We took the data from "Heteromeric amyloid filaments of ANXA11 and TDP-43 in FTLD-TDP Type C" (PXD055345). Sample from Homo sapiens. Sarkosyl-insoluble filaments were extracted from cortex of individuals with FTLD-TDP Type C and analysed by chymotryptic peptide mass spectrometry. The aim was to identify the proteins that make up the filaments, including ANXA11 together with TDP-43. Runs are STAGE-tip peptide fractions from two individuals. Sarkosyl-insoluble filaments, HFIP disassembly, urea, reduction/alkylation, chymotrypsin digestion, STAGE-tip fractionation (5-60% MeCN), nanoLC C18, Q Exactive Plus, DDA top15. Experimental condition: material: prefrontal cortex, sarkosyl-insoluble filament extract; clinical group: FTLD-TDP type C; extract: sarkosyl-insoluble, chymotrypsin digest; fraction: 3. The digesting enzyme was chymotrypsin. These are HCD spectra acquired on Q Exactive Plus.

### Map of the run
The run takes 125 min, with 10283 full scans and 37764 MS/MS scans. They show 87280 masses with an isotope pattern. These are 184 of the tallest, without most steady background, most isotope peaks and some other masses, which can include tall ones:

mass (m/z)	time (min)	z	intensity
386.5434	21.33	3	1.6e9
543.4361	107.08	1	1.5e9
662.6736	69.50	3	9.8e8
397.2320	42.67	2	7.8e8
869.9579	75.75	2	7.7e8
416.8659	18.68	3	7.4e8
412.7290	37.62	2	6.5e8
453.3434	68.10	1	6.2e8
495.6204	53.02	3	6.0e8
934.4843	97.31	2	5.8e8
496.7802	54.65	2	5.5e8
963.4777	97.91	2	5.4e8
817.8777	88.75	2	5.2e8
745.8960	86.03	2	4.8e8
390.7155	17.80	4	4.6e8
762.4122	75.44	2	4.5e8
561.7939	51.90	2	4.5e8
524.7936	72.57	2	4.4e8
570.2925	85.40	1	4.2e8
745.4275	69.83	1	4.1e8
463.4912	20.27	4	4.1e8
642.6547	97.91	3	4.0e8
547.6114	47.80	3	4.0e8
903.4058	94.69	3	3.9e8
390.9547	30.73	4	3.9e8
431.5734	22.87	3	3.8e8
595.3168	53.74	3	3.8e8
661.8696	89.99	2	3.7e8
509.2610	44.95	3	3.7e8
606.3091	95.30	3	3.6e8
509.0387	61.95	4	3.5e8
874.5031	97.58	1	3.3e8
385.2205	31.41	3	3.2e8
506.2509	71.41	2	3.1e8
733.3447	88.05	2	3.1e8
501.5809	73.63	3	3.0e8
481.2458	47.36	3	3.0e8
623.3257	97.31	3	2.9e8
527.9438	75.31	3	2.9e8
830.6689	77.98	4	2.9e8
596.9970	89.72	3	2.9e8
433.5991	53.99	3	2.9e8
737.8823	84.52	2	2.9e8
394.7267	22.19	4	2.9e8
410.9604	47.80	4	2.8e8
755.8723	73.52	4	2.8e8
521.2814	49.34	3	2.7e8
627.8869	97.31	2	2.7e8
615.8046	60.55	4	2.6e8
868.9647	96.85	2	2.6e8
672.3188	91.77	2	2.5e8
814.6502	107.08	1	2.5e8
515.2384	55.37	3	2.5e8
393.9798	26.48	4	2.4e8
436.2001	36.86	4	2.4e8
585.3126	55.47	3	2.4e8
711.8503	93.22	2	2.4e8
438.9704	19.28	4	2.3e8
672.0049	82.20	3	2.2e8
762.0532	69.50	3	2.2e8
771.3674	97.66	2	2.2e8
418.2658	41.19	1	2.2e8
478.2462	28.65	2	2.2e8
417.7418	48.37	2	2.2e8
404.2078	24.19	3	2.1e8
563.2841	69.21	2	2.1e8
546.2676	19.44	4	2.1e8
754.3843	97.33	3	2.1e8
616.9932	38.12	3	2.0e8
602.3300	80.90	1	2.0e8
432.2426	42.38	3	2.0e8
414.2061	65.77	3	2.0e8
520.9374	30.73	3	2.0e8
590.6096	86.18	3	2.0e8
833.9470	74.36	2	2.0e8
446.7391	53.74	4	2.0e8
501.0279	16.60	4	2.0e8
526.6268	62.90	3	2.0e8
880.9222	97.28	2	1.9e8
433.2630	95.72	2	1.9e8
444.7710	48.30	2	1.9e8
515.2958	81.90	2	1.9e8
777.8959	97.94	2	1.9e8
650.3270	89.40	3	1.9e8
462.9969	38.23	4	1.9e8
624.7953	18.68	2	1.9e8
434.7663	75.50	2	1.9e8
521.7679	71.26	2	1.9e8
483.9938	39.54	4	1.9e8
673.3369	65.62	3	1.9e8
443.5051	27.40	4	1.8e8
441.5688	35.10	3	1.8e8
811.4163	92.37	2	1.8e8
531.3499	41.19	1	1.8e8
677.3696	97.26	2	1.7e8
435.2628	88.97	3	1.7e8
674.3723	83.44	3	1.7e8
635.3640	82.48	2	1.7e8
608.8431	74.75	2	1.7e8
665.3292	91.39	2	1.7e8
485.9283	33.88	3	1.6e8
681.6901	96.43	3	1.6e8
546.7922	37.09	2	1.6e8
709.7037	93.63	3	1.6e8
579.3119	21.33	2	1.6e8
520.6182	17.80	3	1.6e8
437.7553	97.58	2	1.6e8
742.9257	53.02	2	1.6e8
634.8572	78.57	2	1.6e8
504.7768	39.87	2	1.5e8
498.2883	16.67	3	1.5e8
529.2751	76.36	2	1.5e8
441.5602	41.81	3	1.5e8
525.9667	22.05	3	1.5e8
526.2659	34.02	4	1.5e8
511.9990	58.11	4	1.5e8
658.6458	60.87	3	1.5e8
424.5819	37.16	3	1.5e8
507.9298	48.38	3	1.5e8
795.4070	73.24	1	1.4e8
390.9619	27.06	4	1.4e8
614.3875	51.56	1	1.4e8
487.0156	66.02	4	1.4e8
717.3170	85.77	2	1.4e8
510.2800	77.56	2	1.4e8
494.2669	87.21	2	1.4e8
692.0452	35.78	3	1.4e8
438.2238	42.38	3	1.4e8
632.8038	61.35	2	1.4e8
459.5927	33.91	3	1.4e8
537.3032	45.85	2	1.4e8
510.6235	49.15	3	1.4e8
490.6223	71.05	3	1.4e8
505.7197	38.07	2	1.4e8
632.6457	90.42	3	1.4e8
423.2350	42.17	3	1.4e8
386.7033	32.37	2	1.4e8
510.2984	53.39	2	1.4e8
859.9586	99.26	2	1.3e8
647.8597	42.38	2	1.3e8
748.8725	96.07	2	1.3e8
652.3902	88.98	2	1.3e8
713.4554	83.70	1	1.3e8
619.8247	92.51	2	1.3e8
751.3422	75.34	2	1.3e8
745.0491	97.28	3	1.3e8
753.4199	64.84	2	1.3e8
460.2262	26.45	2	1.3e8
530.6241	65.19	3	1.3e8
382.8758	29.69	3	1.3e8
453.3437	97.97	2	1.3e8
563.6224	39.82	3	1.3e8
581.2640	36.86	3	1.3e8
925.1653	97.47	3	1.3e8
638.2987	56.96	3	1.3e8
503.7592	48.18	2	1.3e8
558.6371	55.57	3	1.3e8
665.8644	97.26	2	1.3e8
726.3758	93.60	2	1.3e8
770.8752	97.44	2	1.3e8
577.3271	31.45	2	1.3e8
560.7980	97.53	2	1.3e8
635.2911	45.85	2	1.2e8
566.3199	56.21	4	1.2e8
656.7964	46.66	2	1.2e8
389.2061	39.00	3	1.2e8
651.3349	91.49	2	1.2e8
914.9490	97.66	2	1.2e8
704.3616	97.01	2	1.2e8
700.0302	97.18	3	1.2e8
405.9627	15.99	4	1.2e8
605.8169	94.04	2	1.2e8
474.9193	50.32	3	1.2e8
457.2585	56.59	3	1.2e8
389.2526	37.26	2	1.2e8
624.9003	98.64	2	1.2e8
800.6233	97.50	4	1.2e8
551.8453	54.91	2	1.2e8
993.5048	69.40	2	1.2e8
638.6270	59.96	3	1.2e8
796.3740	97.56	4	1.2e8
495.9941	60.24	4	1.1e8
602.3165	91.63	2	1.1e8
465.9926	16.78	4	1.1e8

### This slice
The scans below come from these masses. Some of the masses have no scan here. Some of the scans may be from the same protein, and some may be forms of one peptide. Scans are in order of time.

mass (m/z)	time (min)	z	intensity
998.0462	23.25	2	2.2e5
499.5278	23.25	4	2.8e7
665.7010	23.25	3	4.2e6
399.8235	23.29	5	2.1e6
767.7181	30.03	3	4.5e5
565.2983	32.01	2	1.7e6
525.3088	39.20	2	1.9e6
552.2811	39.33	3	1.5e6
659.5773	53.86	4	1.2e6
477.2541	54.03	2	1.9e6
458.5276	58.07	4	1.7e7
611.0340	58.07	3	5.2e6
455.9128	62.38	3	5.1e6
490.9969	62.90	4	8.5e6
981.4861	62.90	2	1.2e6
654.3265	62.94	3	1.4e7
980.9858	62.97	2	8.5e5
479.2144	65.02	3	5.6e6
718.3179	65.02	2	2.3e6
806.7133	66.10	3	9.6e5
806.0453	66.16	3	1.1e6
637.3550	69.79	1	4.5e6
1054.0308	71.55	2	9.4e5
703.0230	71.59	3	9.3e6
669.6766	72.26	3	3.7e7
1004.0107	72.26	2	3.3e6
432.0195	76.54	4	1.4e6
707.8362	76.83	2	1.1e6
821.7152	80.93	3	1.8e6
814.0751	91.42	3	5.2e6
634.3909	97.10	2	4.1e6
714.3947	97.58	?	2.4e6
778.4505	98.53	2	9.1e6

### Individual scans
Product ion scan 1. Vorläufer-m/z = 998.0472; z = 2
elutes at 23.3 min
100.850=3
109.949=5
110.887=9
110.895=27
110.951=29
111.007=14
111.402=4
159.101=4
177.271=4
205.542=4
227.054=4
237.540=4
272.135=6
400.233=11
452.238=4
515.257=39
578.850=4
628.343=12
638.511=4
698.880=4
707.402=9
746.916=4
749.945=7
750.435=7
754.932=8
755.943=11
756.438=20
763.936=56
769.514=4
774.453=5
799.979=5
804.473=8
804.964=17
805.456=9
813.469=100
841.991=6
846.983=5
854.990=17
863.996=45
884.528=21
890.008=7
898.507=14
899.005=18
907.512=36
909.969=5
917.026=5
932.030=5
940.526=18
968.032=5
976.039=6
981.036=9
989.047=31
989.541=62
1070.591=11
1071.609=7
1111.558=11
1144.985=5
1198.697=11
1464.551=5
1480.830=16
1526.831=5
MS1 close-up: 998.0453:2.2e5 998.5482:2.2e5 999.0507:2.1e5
Likeliest peptide: DRKDIKKGEKNTIVTSY
Confidence: 99%
Assignments:
  1111.558 y10
  1480.830 y13
  940.526 y16^2
  272.135 b2
  400.233 b3
  515.257 b4
  628.343 b5
  756.438 b6
  884.528 b7
  1070.591 b9
  1198.697 b10
  707.402 b12^2
  763.936 b13^2
  813.469 b14^2
  863.996 b15^2
  907.512 b16^2
  932.030 y16-NH3^2
  698.880 b12-NH3^2
  754.932 b13-H2O^2
  804.473 b14-H2O^2
  804.964 b14-NH3^2
  854.990 b15-H2O^2
  898.507 b16-H2O^2
  899.005 b16-NH3^2
  989.047 precursor-H2O^2
  989.541 precursor-NH3^2

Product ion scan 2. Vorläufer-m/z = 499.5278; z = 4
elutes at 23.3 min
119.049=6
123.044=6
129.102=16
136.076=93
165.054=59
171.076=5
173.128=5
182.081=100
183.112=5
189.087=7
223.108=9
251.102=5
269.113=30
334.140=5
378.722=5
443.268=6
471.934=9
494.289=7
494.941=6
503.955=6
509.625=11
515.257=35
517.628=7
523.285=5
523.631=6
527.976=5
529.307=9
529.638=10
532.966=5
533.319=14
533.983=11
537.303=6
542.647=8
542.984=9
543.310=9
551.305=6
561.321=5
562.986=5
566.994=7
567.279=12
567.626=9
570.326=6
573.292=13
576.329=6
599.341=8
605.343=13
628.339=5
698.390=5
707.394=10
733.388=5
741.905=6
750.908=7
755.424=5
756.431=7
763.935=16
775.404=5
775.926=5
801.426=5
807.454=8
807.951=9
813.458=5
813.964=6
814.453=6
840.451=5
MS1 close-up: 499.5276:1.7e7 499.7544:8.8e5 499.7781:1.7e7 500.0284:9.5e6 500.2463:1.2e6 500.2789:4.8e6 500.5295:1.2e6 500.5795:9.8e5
The same neutral mass as scan 1, at another charge and at about the same time. Shared peaks include that scan's b4, b5, b6, b12^2, b13^2 and b14^2.
Likeliest peptide: DRKDIKKGEKNTIVTSY
Confidence: 99%
Assignments:
  182.081 y1
  269.113 y2
  494.289 y13^3
  515.257 b4
  628.339 b5
  756.431 b6
  378.722 b6^2
  707.394 b12^2
  471.934 b12^3
  763.935 b13^2
  509.625 b13^3
  813.458 b14^2
  542.647 b14^3
  576.329 b15^3
  605.343 b16^3
  251.102 y2-H2O
  698.390 b12-H2O^2
  755.424 b13-NH3^2
  171.076 int(TS-H2O)
  189.087 int(TS)
  136.076 Imm-Y
  542.984 b14^3+i
  813.964 b14^2+i

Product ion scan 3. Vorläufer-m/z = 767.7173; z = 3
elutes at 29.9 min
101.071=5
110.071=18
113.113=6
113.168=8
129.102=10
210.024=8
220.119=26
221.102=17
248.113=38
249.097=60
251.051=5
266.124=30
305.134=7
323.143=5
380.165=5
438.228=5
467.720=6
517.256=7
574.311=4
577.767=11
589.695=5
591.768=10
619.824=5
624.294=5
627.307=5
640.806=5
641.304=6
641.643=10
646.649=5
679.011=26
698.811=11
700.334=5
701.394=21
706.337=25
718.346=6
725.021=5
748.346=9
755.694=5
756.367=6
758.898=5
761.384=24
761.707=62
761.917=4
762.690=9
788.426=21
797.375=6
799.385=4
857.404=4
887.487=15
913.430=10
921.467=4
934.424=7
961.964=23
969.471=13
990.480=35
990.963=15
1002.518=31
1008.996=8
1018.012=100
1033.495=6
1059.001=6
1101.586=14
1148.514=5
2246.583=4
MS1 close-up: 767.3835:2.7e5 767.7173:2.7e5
Likeliest peptide: QHPPKDSSGQHVDVSPTSQRL picked at isotope +1
Confidence: 99%
Assignments:
  701.394 y6
  788.426 y7
  887.487 y8
  1002.518 y9
  1101.586 y10
  619.824 y11^2
  799.385 y15^2
  969.471 y18^2
  1018.012 y19^2
  679.011 y19^3
  266.124 b2
  934.424 b9
  467.720 b9^2
  1008.996 y19-H2O^2
  248.113 b2-H2O
  249.097 b2-NH3
  591.768 b11-NH3^2
  640.806 b12-H2O^2
  641.304 b12-NH3^2
  698.811 b13-NH3^2
  748.346 b14-NH3^2
  101.071 a1
  761.384 precursor-H2O^3
  761.707 precursor-NH3^3
  323.143 int(GQH)
  110.071 Imm-H

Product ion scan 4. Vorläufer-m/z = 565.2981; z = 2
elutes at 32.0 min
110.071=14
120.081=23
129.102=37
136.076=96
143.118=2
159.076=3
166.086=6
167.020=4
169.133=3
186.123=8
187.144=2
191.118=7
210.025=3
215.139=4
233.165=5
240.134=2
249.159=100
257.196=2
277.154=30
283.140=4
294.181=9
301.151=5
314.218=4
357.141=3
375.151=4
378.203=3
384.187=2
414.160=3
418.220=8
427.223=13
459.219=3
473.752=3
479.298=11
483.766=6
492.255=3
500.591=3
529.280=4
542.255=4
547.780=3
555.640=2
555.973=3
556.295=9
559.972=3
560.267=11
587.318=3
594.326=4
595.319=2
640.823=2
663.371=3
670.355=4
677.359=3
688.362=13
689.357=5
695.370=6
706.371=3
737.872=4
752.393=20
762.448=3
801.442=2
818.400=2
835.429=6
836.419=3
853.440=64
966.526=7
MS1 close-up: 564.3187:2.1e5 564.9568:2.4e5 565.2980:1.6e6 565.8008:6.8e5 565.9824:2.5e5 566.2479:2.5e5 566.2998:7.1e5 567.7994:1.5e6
Likeliest peptide: YLTGTDGKKF
Confidence: 99%
Assignments:
  166.086 y1
  294.181 y2
  479.298 y4
  594.326 y5
  695.370 y6
  752.393 y7
  853.440 y8
  427.223 y8^2
  966.526 y9
  483.766 y9^2
  277.154 b2
  378.203 b3
  836.419 b8
  677.359 y6-H2O
  835.429 y8-H2O
  418.220 y8-H2O^2
  818.400 b8-H2O
  473.752 b9-H2O^2
  249.159 a2
  556.295 precursor-H2O^2
  159.076 int(TG)
  186.123 int(GK)
  187.144 int(LT-CO)
  215.139 int(LT)
  257.196 int(KK)
  301.151 int(DGK)
  314.218 int(GKK)
  375.151 int(TGTD)
  120.081 Imm-F
  136.076 Imm-Y

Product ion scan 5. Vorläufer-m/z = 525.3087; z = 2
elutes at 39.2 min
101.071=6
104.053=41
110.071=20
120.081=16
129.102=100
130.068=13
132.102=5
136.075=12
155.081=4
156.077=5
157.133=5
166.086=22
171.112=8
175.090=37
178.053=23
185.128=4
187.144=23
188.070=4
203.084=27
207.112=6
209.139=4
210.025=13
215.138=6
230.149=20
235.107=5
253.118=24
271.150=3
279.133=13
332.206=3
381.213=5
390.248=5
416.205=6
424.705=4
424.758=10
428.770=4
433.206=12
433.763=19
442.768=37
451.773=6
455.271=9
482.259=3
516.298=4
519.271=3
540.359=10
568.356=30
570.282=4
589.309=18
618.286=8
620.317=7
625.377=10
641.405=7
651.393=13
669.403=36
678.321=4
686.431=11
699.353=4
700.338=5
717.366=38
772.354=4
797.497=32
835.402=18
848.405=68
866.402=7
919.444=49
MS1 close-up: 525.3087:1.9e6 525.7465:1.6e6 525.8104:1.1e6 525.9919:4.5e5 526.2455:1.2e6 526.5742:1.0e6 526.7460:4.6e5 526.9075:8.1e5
Likeliest peptide: GGRAIITKSF
Confidence: 99%
Assignments:
  166.086 y1
  253.118 y2
  381.213 y3
  482.259 y4
  271.150 b3
  455.271 b5
  568.356 b6
  669.403 b7
  797.497 b8
  442.768 b9^2
  235.107 y2-H2O
  651.393 b7-H2O
  390.248 b8-H2O^2
  433.763 b9-H2O^2
  540.359 a6
  641.405 a7
  516.298 precursor-H2O^2
  120.081 Imm-F
Apparently also in the isolation window: MAMQRPGPY, 2+, precursor 525.75. Ions: b2 203.084, y2 279.133, y4 433.206, y5 589.309, b5 618.286, y6 717.366, b7 772.354, y7 848.405, y8 919.444

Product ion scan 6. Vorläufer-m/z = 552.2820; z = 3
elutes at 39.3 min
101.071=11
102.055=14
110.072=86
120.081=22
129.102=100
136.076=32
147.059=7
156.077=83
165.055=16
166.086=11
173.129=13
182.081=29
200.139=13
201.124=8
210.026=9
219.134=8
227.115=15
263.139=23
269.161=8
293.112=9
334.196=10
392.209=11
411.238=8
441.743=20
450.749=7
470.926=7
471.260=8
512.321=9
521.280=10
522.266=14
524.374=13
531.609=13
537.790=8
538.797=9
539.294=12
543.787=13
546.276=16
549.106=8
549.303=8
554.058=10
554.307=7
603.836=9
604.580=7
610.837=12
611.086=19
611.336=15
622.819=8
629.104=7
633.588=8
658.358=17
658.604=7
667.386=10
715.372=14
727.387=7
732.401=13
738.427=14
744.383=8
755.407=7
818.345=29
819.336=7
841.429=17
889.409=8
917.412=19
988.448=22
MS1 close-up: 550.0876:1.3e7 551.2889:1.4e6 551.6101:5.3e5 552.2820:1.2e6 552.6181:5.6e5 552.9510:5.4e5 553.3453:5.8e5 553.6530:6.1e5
Likeliest peptide: EDMGRSAAVAKQALAH
Confidence: 90%
Assignments:
  156.077 y1
  227.115 y2
  411.238 y4
  539.294 y5
  667.386 y6
  334.196 y6^2
  738.427 y7
  470.926 y14^3
  818.345 b8
  917.412 b9
  988.448 b10
  522.266 y5-NH3
  102.055 a1
  546.276 precursor-H2O^3
  101.071 Imm-Q
  110.072 Imm-H
  471.260 y14^3+i

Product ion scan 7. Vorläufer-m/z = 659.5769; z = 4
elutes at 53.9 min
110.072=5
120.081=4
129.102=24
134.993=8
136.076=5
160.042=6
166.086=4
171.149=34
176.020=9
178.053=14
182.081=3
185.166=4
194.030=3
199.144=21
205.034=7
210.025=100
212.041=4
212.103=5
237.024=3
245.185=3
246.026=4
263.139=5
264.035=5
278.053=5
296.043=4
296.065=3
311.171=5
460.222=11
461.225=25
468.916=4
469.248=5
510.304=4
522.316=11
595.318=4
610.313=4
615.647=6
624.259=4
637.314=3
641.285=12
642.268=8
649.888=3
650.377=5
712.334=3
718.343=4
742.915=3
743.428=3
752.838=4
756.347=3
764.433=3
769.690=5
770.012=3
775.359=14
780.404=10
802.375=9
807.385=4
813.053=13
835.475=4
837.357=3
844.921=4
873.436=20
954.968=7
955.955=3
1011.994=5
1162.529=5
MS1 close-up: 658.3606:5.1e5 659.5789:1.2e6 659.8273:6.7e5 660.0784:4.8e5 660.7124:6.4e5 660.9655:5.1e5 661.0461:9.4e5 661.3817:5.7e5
Likeliest peptide: VVIGDENYGEGSSREHAALEPRHL
Confidence: 90%
Assignments:
  522.316 y4
  764.433 y6
  835.475 y7
  780.404 y14^2
  844.921 y15^2
  873.436 y16^2
  954.968 y17^2
  1011.994 y18^2
  756.347 y20^3
  1162.529 y21^2
  775.359 y21^3
  813.053 y22^3
  199.144 b2
  171.149 a2
  110.072 Imm-H
  136.076 Imm-Y

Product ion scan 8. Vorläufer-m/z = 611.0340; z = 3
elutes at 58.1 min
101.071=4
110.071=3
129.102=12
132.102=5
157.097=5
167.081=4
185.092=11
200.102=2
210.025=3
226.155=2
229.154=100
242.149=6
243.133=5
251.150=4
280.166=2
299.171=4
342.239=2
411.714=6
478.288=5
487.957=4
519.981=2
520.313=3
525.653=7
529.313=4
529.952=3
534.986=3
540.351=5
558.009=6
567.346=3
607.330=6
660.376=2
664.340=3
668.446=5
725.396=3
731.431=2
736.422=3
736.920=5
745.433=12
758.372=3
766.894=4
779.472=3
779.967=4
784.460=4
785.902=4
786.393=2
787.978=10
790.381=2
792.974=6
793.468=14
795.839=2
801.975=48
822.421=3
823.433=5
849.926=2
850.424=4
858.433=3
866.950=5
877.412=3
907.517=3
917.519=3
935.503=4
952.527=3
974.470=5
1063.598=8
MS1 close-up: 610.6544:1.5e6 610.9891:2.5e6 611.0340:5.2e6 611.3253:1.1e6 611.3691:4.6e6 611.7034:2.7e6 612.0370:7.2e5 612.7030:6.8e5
Likeliest peptide: ARIHETNLKKQGLLPL
Confidence: 99%
Assignments:
  132.102 y1
  229.154 y2
  342.239 y3
  478.288 b4
  607.330 b5
  822.421 b7
  411.714 b7^2
  935.503 b8
  1063.598 b9
  660.376 b11^2
  745.433 b13^2
  801.975 b14^2
  736.422 b13-H2O^2
  736.920 b13-NH3^2
  792.974 b14-H2O^2
  793.468 b14-NH3^2
  251.150 int(IH)
  299.171 int(QGL)
  101.071 Imm-Q
  110.071 Imm-H

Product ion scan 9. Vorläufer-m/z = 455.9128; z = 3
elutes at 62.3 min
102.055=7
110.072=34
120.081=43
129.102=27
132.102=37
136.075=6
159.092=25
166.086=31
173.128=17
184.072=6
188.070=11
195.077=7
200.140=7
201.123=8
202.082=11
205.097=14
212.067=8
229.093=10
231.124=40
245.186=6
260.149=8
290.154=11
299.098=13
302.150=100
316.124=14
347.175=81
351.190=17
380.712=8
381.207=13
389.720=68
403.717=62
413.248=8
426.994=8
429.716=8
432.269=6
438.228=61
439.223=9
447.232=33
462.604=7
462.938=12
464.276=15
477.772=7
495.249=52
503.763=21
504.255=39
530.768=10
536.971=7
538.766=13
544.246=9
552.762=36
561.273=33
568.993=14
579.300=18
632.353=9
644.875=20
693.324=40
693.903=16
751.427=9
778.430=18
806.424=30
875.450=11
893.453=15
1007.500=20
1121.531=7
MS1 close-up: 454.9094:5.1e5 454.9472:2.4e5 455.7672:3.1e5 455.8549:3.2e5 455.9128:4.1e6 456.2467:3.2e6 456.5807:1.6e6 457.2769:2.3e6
Likeliest peptide: RGHLDNISNNLL
Confidence: 99%
Assignments:
  132.102 y1
  245.186 y2
  351.190 b3
  464.276 b4
  579.300 b5
  290.154 b5^2
  347.175 b6^2
  806.424 b7
  403.717 b7^2
  893.453 b8
  447.232 b8^2
  1007.500 b9
  504.255 b9^2
  561.273 b10^2
  875.450 b8-H2O
  438.228 b8-H2O^2
  495.249 b9-H2O^2
  552.762 b10-NH3^2
  778.430 a7
  173.128 int(IS-CO)
  184.072 int(SN-H2O)
  201.123 int(IS)
  202.082 int(SN)
  229.093 int(NN)
  316.124 int(SNN)
  110.072 Imm-H

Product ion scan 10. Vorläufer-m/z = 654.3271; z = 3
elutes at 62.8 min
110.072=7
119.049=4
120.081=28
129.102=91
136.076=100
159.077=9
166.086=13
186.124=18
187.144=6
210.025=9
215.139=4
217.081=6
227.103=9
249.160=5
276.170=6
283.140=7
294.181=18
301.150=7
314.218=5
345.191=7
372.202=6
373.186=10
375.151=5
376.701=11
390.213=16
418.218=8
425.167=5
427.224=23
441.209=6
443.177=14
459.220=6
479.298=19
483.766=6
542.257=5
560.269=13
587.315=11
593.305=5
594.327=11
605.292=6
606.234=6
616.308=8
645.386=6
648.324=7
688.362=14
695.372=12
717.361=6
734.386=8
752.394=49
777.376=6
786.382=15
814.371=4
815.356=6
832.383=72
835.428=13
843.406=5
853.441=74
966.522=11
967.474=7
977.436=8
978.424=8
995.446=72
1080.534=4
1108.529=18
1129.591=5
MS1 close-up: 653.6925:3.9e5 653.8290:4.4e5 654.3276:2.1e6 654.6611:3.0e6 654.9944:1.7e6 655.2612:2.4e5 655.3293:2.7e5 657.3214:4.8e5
Against scan 4, the neutral mass is about 831.38 Da heavier. Recurring here: scan 4's y4, y5, y6, y7, y8, y8^2, y9 and y9^2. Shifted by that mass: that scan's b2 to 1108.529 (b9 here).
Likeliest peptide: KFNPETDYLTGTDGKKF
Confidence: 99%
Assignments:
  166.086 y1
  294.181 y2
  479.298 y4
  594.327 y5
  695.372 y6
  752.394 y7
  376.701 y7^2
  853.441 y8
  427.224 y8^2
  966.522 y9
  483.766 y9^2
  1129.591 y10
  786.382 y14^2
  843.406 y15^2
  276.170 b2
  390.213 b3
  616.308 b5
  717.361 b6
  832.383 b7
  995.446 b8
  1108.529 b9
  605.292 b10^2
  734.386 y7-H2O
  835.428 y8-H2O
  418.218 y8-H2O^2
  777.376 y14-H2O^2
  372.202 b3-H2O
  373.186 b3-NH3
  814.371 b7-H2O
  815.356 b7-NH3
  977.436 b8-H2O
  978.424 b8-NH3
  1080.534 a9
  648.324 precursor-H2O^3
  159.077 int(TG)
  186.124 int(GK)
  187.144 int(LT-CO)
  215.139 int(LT)
  217.081 int(TD)
  227.103 int(PE)
  301.150 int(DGK)
  314.218 int(GKK)
  375.151 int(TGTD)
  443.177 int(PETD)
  120.081 Imm-F
  136.076 Imm-Y

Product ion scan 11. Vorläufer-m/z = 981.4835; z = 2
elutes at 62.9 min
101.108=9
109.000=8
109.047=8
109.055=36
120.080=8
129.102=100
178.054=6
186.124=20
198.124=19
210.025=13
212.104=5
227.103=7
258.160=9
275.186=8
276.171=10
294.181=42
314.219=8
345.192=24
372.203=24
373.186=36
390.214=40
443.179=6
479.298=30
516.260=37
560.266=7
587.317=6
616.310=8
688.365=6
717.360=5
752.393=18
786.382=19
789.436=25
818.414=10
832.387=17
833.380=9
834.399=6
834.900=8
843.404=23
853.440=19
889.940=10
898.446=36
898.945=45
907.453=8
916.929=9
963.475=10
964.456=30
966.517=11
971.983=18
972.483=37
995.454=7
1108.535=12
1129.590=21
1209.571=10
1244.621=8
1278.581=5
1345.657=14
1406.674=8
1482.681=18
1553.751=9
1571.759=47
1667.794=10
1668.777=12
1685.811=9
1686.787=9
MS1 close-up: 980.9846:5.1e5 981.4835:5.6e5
Likeliest peptide: KFNPETDYLTGTDGKKF picked at isotope +1
Confidence: 99%
Assignments:
  294.181 y2
  479.298 y4
  752.393 y7
  853.440 y8
  966.517 y9
  1129.590 y10
  1244.621 y11
  1345.657 y12
  1571.759 y14
  786.382 y14^2
  1685.811 y15
  843.404 y15^2
  916.929 y16^2
  276.171 b2
  390.214 b3
  616.310 b5
  717.360 b6
  832.387 b7
  995.454 b8
  1108.535 b9
  1209.571 b10
  1482.681 b13
  1667.794 b15
  834.399 b15^2
  898.446 b16^2
  1553.751 y14-H2O
  1668.777 y15-NH3
  834.900 y15-NH3^2
  258.160 b2-H2O
  372.203 b3-H2O
  373.186 b3-NH3
  889.940 b16-NH3^2
  101.108 a1
  971.983 precursor-H2O^2
  972.483 precursor-NH3^2
  186.124 int(GK)
  212.104 int(NP)
  227.103 int(PE)
  314.219 int(GKK)
  443.179 int(PETD)
  120.080 Imm-F
  898.945 b16^2+i

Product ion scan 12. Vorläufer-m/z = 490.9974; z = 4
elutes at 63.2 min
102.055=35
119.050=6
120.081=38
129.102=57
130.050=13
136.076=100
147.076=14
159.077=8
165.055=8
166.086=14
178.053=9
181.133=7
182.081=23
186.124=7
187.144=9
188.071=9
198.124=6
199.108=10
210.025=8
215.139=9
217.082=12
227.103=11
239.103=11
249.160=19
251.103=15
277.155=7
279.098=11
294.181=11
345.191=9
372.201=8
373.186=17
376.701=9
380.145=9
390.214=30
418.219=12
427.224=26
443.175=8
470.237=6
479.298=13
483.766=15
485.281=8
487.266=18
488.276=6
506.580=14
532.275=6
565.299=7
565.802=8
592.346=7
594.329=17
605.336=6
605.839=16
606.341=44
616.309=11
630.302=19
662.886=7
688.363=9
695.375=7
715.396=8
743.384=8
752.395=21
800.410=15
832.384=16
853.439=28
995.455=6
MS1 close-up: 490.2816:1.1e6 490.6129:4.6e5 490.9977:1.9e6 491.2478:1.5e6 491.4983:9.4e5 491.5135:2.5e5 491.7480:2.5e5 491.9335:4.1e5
Same neutral mass as scan 10, at another charge and at about the same time. The peaks in common include scan 10's y4, y5, y6, y7, y7^2, y8, y8^2 and y9^2.
Likeliest peptide: KFNPETDYLTGTDGKKF
Confidence: 99%
Assignments:
  166.086 y1
  294.181 y2
  479.298 y4
  594.329 y5
  695.375 y6
  752.395 y7
  376.701 y7^2
  853.439 y8
  427.224 y8^2
  483.766 y9^2
  565.299 y10^2
  390.214 b3
  487.266 b4
  616.309 b5
  832.384 b7
  995.455 b8
  277.155 y2-NH3
  418.219 y8-H2O^2
  372.201 b3-H2O
  373.186 b3-NH3
  470.237 b4-NH3
  159.077 int(TG)
  186.124 int(GK)
  187.144 int(LT-CO)
  199.108 int(PE-CO)
  215.139 int(LT)
  217.082 int(TD)
  227.103 int(PE)
  251.103 int(DY-CO)
  279.098 int(DY)
  380.145 int(TDY)
  443.175 int(PETD)
  102.055 Imm-E
  120.081 Imm-F
  136.076 Imm-Y
  565.802 y10^2+i

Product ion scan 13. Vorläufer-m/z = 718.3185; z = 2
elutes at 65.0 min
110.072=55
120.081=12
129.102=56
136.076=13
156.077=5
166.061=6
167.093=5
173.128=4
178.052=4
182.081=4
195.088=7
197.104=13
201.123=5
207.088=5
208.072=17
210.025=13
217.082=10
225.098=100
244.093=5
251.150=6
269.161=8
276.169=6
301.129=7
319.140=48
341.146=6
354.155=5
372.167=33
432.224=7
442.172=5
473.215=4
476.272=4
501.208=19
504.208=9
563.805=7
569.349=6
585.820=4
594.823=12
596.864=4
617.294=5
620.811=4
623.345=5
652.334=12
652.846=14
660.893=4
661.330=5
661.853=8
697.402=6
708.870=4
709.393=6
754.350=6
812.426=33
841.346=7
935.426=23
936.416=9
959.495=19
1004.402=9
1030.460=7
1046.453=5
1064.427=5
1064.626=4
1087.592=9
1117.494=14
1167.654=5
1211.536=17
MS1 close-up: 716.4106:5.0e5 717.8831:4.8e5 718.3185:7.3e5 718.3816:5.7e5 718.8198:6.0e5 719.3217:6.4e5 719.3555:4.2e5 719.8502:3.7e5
Likeliest peptide: SHFEPNEYIHY
Confidence: 99%
Assignments:
  182.081 y1
  319.140 y2
  432.224 y3
  935.426 y7
  1211.536 y9
  225.098 b2
  372.167 b3
  501.208 b4
  841.346 b7
  1004.402 b8
  1117.494 b9
  301.129 y2-H2O
  1046.453 y8-H2O
  207.088 b2-H2O
  354.155 b3-H2O
  197.104 a2
  473.215 a4
  244.093 int(NE)
  251.150 int(IH)
  341.146 int(EPN)
  504.208 int(PNEY)
  617.294 int(PNEYI)
  754.350 int(PNEYIH)
  110.072 Imm-H
  120.081 Imm-F
  136.076 Imm-Y

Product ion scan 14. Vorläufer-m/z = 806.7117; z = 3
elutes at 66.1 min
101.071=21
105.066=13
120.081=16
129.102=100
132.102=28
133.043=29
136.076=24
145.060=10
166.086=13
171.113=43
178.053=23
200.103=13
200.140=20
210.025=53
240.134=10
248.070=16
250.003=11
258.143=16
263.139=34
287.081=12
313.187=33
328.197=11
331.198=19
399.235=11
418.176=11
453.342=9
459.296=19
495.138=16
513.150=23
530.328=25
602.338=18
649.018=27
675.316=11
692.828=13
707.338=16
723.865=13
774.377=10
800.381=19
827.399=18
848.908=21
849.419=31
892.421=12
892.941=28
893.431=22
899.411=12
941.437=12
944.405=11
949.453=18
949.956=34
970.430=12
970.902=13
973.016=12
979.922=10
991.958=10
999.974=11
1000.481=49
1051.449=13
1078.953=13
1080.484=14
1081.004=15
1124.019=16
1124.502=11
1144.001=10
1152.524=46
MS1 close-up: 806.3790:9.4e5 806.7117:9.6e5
Likeliest peptide: IGSC(cam)TN(deam)SSYEDMGRSAAVAKQAL picked at isotope +1
Confidence: 70%
Alternative assignments: IGSC(cam)TNSSYEDMGRSAAVAKQAL picked at isotope +2 (prob. 20%)
Either deamidation, or the instrument picked a heavier isotope.
Assignments (best match):
  132.102 y1
  331.198 y3
  459.296 y4
  530.328 y5
  723.865 y14^2
  848.908 y16^2
  892.421 y17^2
  949.956 y18^2
  1000.481 y19^2
  1080.484 y20^2
  1124.019 y21^2
  1152.524 y22^2
  171.113 b2
  258.143 b3
  418.176 b4
  944.405 b18^2
  979.922 b19^2
  313.187 y3-H2O
  941.437 y18-NH3^2
  991.958 y19-NH3^2
  1144.001 y22-NH3^2
  240.134 b3-H2O
  970.902 b19-H2O^2
  800.381 precursor-H2O^3
  328.197 int(AKQ)
  399.235 int(AKQA)
  101.071 Imm-Q
  133.043 Imm-C(cam)
  136.076 Imm-Y

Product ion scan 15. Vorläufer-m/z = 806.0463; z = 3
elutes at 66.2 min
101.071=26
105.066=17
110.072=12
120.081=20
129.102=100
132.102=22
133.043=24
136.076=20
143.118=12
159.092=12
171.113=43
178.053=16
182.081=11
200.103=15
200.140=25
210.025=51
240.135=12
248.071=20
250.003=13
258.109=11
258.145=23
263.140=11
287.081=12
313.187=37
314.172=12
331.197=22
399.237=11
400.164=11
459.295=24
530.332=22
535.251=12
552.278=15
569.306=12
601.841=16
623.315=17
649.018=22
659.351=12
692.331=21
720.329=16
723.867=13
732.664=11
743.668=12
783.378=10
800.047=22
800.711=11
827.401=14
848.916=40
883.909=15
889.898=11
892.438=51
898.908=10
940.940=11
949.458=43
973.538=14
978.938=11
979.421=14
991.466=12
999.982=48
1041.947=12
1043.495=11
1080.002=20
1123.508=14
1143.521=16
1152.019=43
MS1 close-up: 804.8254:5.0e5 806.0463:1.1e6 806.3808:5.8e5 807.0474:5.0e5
Likeliest peptide: IGSC(cam)TNSSYEDMGRSAAVAKQAL
Confidence: 99%
Assignments:
  132.102 y1
  331.197 y3
  459.295 y4
  530.332 y5
  601.841 y12^2
  659.351 y13^2
  723.867 y14^2
  848.916 y16^2
  892.438 y17^2
  949.458 y18^2
  999.982 y19^2
  1080.002 y20^2
  720.329 y20^3
  1123.508 y21^2
  1152.019 y22^2
  171.113 b2
  258.145 b3
  979.421 b19^2
  313.187 y3-H2O
  314.172 y3-NH3
  883.909 y17-NH3^2
  940.940 y18-NH3^2
  991.466 y19-NH3^2
  1143.521 y22-NH3^2
  240.135 b3-H2O
  400.164 b4-H2O
  143.118 a2
  800.047 precursor-H2O^3
  200.103 int(QA)
  200.140 int(AK)
  248.071 int(SC(cam))
  399.237 int(AKQA)
  101.071 Imm-Q
  133.043 Imm-C(cam)
  136.076 Imm-Y

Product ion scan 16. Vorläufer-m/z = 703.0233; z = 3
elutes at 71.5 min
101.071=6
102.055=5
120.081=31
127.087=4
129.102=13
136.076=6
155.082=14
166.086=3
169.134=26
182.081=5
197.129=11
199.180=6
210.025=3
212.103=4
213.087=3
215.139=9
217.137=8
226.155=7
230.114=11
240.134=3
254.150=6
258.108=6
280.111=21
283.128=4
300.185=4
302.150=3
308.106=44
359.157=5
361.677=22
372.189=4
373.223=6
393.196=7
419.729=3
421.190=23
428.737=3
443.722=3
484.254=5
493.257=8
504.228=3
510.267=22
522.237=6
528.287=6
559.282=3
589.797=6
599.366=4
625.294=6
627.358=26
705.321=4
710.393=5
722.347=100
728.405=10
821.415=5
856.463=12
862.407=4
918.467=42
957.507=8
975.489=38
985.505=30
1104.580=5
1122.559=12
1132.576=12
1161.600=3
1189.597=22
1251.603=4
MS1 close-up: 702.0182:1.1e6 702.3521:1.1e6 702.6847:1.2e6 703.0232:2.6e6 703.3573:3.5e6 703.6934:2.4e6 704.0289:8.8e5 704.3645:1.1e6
Likeliest peptide: SVRNAVTQEFGPVPDTARY
Confidence: 99%
Assignments:
  182.081 y1
  510.267 y4
  625.294 y5
  722.347 y6
  361.677 y6^2
  821.415 y7
  918.467 y8
  975.489 y9
  1122.559 y10
  1251.603 y11
  528.287 b5
  627.358 b6
  728.405 b7
  856.463 b8
  428.737 b8^2
  985.505 b9
  493.257 b9^2
  1132.576 b10
  1189.597 b11
  705.321 y6-NH3
  710.393 b7-H2O
  419.729 b8-H2O^2
  484.254 b9-H2O^2
  599.366 a6
  957.507 a9
  1104.580 a10
  1161.600 a11
  127.087 int(GP-CO)
  155.082 int(GP)
  169.134 int(PV-CO)
  197.129 int(PV)
  212.103 int(TQ-H2O)
  213.087 int(PD)
  230.114 int(TQ)
  254.150 int(GPV)
  258.108 int(QE)
  302.150 int(FGP)
  359.157 int(TQE)
  101.071 Imm-Q
  102.055 Imm-E
  120.081 Imm-F
  136.076 Imm-Y

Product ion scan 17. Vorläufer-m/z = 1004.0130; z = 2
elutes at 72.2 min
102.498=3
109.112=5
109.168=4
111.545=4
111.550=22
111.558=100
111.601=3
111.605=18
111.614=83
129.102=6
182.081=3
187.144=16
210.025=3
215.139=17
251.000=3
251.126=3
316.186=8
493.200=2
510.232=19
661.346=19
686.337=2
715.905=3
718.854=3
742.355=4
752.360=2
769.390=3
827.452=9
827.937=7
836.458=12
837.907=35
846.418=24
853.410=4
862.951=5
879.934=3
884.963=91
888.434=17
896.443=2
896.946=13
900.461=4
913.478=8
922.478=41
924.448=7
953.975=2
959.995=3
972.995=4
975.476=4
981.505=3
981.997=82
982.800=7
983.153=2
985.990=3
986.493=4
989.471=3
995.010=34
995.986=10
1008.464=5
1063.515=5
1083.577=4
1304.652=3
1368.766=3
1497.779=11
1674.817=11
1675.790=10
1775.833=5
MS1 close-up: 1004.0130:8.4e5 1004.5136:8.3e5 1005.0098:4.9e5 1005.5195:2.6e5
Likeliest peptide: TITPGSEQIRATIERDGY
Confidence: 99%
Assignments:
  182.081 y1
  510.232 y4
  752.360 y6
  853.410 y7
  924.448 y8
  661.346 y11^2
  769.390 y13^2
  846.418 y15^2
  896.946 y16^2
  215.139 b2
  316.186 b3
  686.337 b7
  1083.577 b10
  1368.766 b13
  1497.779 b14
  827.452 b15^2
  884.963 b16^2
  913.478 b17^2
  493.200 y4-NH3
  1063.515 y9-NH3
  1304.652 y11-NH3
  1674.817 y15-NH3
  837.907 y15-NH3^2
  1775.833 y16-NH3
  888.434 y16-NH3^2
  187.144 a2
  995.010 precursor-H2O^2

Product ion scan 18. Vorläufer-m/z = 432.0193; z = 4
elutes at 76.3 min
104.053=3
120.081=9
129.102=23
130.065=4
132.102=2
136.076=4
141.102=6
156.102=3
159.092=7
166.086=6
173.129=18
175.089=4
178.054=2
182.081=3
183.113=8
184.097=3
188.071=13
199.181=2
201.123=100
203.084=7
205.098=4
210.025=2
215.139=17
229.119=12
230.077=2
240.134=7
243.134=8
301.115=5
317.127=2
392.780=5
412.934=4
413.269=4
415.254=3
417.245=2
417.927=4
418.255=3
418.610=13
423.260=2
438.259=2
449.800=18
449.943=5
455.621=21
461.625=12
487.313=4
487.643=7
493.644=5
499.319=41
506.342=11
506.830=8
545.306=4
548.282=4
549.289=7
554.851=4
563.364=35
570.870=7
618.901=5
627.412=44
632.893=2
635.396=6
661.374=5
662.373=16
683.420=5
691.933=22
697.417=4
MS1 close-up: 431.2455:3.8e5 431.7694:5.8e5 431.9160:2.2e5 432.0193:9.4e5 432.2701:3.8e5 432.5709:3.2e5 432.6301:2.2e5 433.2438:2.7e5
Likeliest peptide: DLLEKNINIVRKRL picked at isotope +1
Confidence: 99%
Assignments:
  132.102 y1
  392.780 y6^2
  449.800 y7^2
  506.342 y8^2
  563.364 y9^2
  627.412 y10^2
  418.610 y10^3
  691.933 y11^2
  461.625 y11^3
  499.319 y12^3
  229.119 b2
  554.851 y9-NH3^2
  618.901 y10-NH3^2
  683.420 y11-NH3^2
  201.123 a2
  215.139 int(LE-CO)
  243.134 int(LE)

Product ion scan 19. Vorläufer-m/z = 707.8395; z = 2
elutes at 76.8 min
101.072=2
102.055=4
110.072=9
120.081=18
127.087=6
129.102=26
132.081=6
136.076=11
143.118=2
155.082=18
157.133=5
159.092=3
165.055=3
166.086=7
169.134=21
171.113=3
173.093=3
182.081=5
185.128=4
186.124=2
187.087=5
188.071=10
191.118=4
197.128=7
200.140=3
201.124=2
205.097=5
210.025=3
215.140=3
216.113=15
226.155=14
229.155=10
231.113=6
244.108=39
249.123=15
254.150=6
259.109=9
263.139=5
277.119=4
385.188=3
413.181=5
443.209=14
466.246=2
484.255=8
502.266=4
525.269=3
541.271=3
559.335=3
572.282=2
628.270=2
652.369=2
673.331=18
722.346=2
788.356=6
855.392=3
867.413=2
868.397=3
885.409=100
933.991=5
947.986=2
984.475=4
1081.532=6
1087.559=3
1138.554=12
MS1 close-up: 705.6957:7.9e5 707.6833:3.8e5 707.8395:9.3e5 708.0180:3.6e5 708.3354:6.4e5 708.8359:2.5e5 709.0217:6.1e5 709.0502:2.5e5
Likeliest peptide: EFGPVPDTARYY
Confidence: 90%
Assignments:
  182.081 y1
  572.282 y4
  673.331 y5
  788.356 y6
  885.409 y7
  443.209 y7^2
  984.475 y8
  1081.532 y9
  541.271 y9^2
  1138.554 y10
  277.119 b2
  259.109 b2-H2O
  413.181 b4-H2O
  102.055 a1
  249.123 a2
  127.087 int(GP-CO)
  155.082 int(GP)
  169.134 int(PV-CO)
  173.093 int(TA)
  197.128 int(PV)
  205.097 int(FG)
  254.150 int(GPV)
  120.081 Imm-F
  136.076 Imm-Y

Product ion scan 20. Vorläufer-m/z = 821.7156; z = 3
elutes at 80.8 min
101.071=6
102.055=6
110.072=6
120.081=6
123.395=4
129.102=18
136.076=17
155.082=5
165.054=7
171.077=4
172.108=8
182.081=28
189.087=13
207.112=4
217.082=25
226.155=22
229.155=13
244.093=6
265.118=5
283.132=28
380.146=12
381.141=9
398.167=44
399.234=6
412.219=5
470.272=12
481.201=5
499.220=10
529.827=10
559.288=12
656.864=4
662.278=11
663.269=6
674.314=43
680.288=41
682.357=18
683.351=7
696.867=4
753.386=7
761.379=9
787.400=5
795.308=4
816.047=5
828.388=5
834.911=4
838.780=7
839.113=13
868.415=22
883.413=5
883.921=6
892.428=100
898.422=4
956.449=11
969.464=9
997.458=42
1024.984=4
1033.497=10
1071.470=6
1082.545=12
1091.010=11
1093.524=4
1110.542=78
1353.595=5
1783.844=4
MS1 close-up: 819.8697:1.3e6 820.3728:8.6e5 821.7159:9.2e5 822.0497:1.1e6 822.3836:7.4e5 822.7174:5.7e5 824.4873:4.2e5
Likeliest peptide: RLEAPDADELPKGEFDPGQDTY
Confidence: 99%
Assignments:
  182.081 y1
  283.132 y2
  680.288 y6
  795.308 y7
  1353.595 y12
  399.234 b3
  470.272 b4
  682.357 b6
  753.386 b7
  868.415 b8
  997.458 b9
  1110.542 b10
  761.379 b14^2
  834.911 b15^2
  1783.844 b16
  892.428 b16^2
  969.464 b18^2
  1033.497 b19^2
  1091.010 b20^2
  265.118 y2-H2O
  380.146 y3-H2O
  662.278 y6-H2O
  1093.524 b10-NH3
  883.921 b16-NH3^2
  1024.984 b19-NH3^2
  1082.545 a10
  816.047 precursor-NH3^3
  155.082 int(PG)
  189.087 int(DT-CO)
  217.082 int(DT)
  226.155 int(PK)
  244.093 int(QD)
  398.167 int(DPGQ)
  412.219 int(PKGE)
  559.288 int(PKGEF)
  674.314 int(PKGEFD)
  101.071 Imm-Q
  102.055 Imm-E
  120.081 Imm-F
  136.076 Imm-Y

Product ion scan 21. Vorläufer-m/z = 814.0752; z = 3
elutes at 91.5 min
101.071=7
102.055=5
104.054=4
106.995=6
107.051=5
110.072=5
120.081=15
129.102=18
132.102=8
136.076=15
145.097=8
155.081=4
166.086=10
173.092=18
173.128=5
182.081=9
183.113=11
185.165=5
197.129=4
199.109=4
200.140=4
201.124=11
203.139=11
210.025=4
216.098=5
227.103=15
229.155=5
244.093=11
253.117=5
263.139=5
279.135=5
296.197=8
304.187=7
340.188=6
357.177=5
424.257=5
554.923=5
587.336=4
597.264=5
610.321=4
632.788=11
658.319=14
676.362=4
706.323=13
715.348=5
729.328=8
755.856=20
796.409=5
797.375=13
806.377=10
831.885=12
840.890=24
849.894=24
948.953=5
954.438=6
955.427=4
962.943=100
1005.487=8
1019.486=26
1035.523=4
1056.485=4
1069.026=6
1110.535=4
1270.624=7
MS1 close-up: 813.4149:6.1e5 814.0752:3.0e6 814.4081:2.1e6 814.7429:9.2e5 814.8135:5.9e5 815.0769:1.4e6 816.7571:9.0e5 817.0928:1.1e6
Likeliest peptide: TGRNDANPETHAFVTSPEIVTAL
Confidence: 99%
Assignments:
  132.102 y1
  203.139 y2
  304.187 y3
  729.328 b7
  955.427 b9
  597.264 b11^2
  632.788 b12^2
  706.323 b13^2
  755.856 b14^2
  806.377 b15^2
  849.894 b16^2
  962.943 b18^2
  1019.486 b19^2
  1069.026 b20^2
  797.375 b15-H2O^2
  840.890 b16-H2O^2
  954.438 b18-NH3^2
  1110.535 b21-H2O^2
  145.097 int(TA-CO)
  155.081 int(TA-H2O)
  173.092 int(TA)
  173.128 int(VT-CO)
  183.113 int(VT-H2O)
  199.109 int(PE-CO)
  201.124 int(VT)
  227.103 int(PE)
  340.188 int(PEI)
  102.055 Imm-E
  110.072 Imm-H
  120.081 Imm-F

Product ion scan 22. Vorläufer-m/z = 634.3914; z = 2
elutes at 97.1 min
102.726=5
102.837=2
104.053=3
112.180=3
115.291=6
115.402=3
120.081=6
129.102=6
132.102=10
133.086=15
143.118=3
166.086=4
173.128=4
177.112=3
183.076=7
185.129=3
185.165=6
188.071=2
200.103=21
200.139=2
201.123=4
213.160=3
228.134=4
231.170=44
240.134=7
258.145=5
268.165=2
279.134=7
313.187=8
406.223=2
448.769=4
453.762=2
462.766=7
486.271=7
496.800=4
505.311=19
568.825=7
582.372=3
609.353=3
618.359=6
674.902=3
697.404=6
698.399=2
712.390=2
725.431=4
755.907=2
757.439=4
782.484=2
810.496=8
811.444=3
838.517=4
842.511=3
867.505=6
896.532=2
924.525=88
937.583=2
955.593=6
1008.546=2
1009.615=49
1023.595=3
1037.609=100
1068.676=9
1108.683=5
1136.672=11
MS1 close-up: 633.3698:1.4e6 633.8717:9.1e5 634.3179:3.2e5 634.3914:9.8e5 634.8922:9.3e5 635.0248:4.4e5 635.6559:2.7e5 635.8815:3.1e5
Likeliest peptide: AQILRDLGGIVL
Confidence: 99%
Assignments:
  132.102 y1
  231.170 y2
  842.511 y8
  955.593 y9
  1068.676 y10
  200.103 b2
  313.187 b3
  582.372 b5
  697.404 b6
  867.505 b8
  924.525 b9
  462.766 b9^2
  1037.609 b10
  1136.672 b11
  213.160 y2-H2O
  937.583 y9-H2O
  183.076 b2-NH3
  453.762 b9-H2O^2
  896.532 a9
  1009.615 a10
  1108.683 a11
  228.134 int(LGG)

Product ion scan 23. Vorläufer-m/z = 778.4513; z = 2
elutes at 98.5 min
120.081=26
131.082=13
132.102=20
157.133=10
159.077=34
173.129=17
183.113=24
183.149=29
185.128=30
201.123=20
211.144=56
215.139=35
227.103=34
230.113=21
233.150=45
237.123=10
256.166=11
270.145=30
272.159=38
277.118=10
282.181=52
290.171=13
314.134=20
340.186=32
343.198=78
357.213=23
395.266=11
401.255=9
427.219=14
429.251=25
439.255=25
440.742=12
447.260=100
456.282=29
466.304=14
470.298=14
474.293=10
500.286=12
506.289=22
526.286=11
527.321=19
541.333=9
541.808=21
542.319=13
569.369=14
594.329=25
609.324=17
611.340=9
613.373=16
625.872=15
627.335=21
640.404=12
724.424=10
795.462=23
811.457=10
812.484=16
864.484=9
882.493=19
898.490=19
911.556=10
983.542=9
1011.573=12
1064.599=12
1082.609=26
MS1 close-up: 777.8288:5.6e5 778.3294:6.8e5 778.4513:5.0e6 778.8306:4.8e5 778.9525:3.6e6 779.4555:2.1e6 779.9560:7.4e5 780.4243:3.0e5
Likeliest peptide: VTSPEIVTALAIAGTL
Confidence: 99%
Assignments:
  132.102 y1
  233.150 y2
  290.171 y3
  474.293 y5
  201.123 b2
  627.335 b6
  898.490 b9
  1011.573 b10
  1082.609 b11
  215.139 y2-H2O
  272.159 y3-H2O
  343.198 y4-H2O
  456.282 y5-H2O
  527.321 y6-H2O
  640.404 y7-H2O
  812.484 y9-H2O
  911.556 y10-H2O
  183.113 b2-H2O
  270.145 b3-H2O
  609.324 b6-H2O
  1064.599 b11-H2O
  173.129 a2
  230.113 int(AGT)
  256.166 int(ALA)
  314.134 int(SPE)
  340.186 int(PEI)
  357.213 int(TALA)
  427.219 int(SPEI)
  439.255 int(PEIV)
  611.340 int(PEIVTA)

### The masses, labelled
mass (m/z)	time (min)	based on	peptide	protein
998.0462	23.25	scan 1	DRKDIKKGEKNTIVTSY	ACO2
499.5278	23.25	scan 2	DRKDIKKGEKNTIVTSY	ACO2
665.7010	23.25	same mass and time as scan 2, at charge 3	DRKDIKKGEKNTIVTSY	ACO2
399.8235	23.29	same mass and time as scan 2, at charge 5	DRKDIKKGEKNTIVTSY	ACO2
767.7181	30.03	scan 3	QHPPKDSSGQHVDVSPTSQRL picked at isotope +1	ACO2
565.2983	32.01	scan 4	YLTGTDGKKF	ACO2
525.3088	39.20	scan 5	GGRAIITKSF	ACO2
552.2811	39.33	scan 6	EDMGRSAAVAKQALAH	ACO2
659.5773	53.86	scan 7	VVIGDENYGEGSSREHAALEPRHL	ACO2
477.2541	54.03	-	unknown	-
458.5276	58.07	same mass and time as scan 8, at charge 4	ARIHETNLKKQGLLPL	ACO2
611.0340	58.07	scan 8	ARIHETNLKKQGLLPL	ACO2
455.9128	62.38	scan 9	RGHLDNISNNLL	ACO2
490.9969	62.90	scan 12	KFNPETDYLTGTDGKKF	ACO2
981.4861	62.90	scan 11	KFNPETDYLTGTDGKKF picked at isotope +1	ACO2
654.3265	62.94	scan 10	KFNPETDYLTGTDGKKF	ACO2
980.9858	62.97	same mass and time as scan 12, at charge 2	KFNPETDYLTGTDGKKF	ACO2
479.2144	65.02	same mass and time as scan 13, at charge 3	SHFEPNEYIHY	ACO2
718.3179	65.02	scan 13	SHFEPNEYIHY	ACO2
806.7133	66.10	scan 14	IGSC(cam)TN(deam)SSYEDMGRSAAVAKQAL picked at isotope +1 (uncertain)	ACO2
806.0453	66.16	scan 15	IGSC(cam)TNSSYEDMGRSAAVAKQAL	ACO2
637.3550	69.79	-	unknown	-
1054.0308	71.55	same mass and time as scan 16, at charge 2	SVRNAVTQEFGPVPDTARY	ACO2
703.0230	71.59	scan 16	SVRNAVTQEFGPVPDTARY	ACO2
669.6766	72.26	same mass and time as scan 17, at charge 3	TITPGSEQIRATIERDGY	ACO2
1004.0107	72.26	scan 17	TITPGSEQIRATIERDGY	ACO2
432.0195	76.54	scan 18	DLLEKNINIVRKRL picked at isotope +1	ACO2
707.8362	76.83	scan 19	EFGPVPDTARYY	ACO2
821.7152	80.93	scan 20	RLEAPDADELPKGEFDPGQDTY	ACO2
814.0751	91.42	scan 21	TGRNDANPETHAFVTSPEIVTAL	ACO2
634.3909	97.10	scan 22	AQILRDLGGIVL	ACO2
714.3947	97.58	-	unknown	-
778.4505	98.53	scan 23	VTSPEIVTALAIAGTL	ACO2

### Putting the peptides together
- Scans 1, 2, 3, 4, 5, 6, 7, 8, 9, 10, 11, 12, 13, 14, 15, 16, 17, 18, 19, 20, 21, 22 and 23: 19 peptides of Aconitate hydratase, mitochondrial (ACO2, Q99798). These scans cover residues 35-59, 382-406, 415-444, 456-472, 477-565, 607-618, 631-650 and 658-707 of its 780 residues.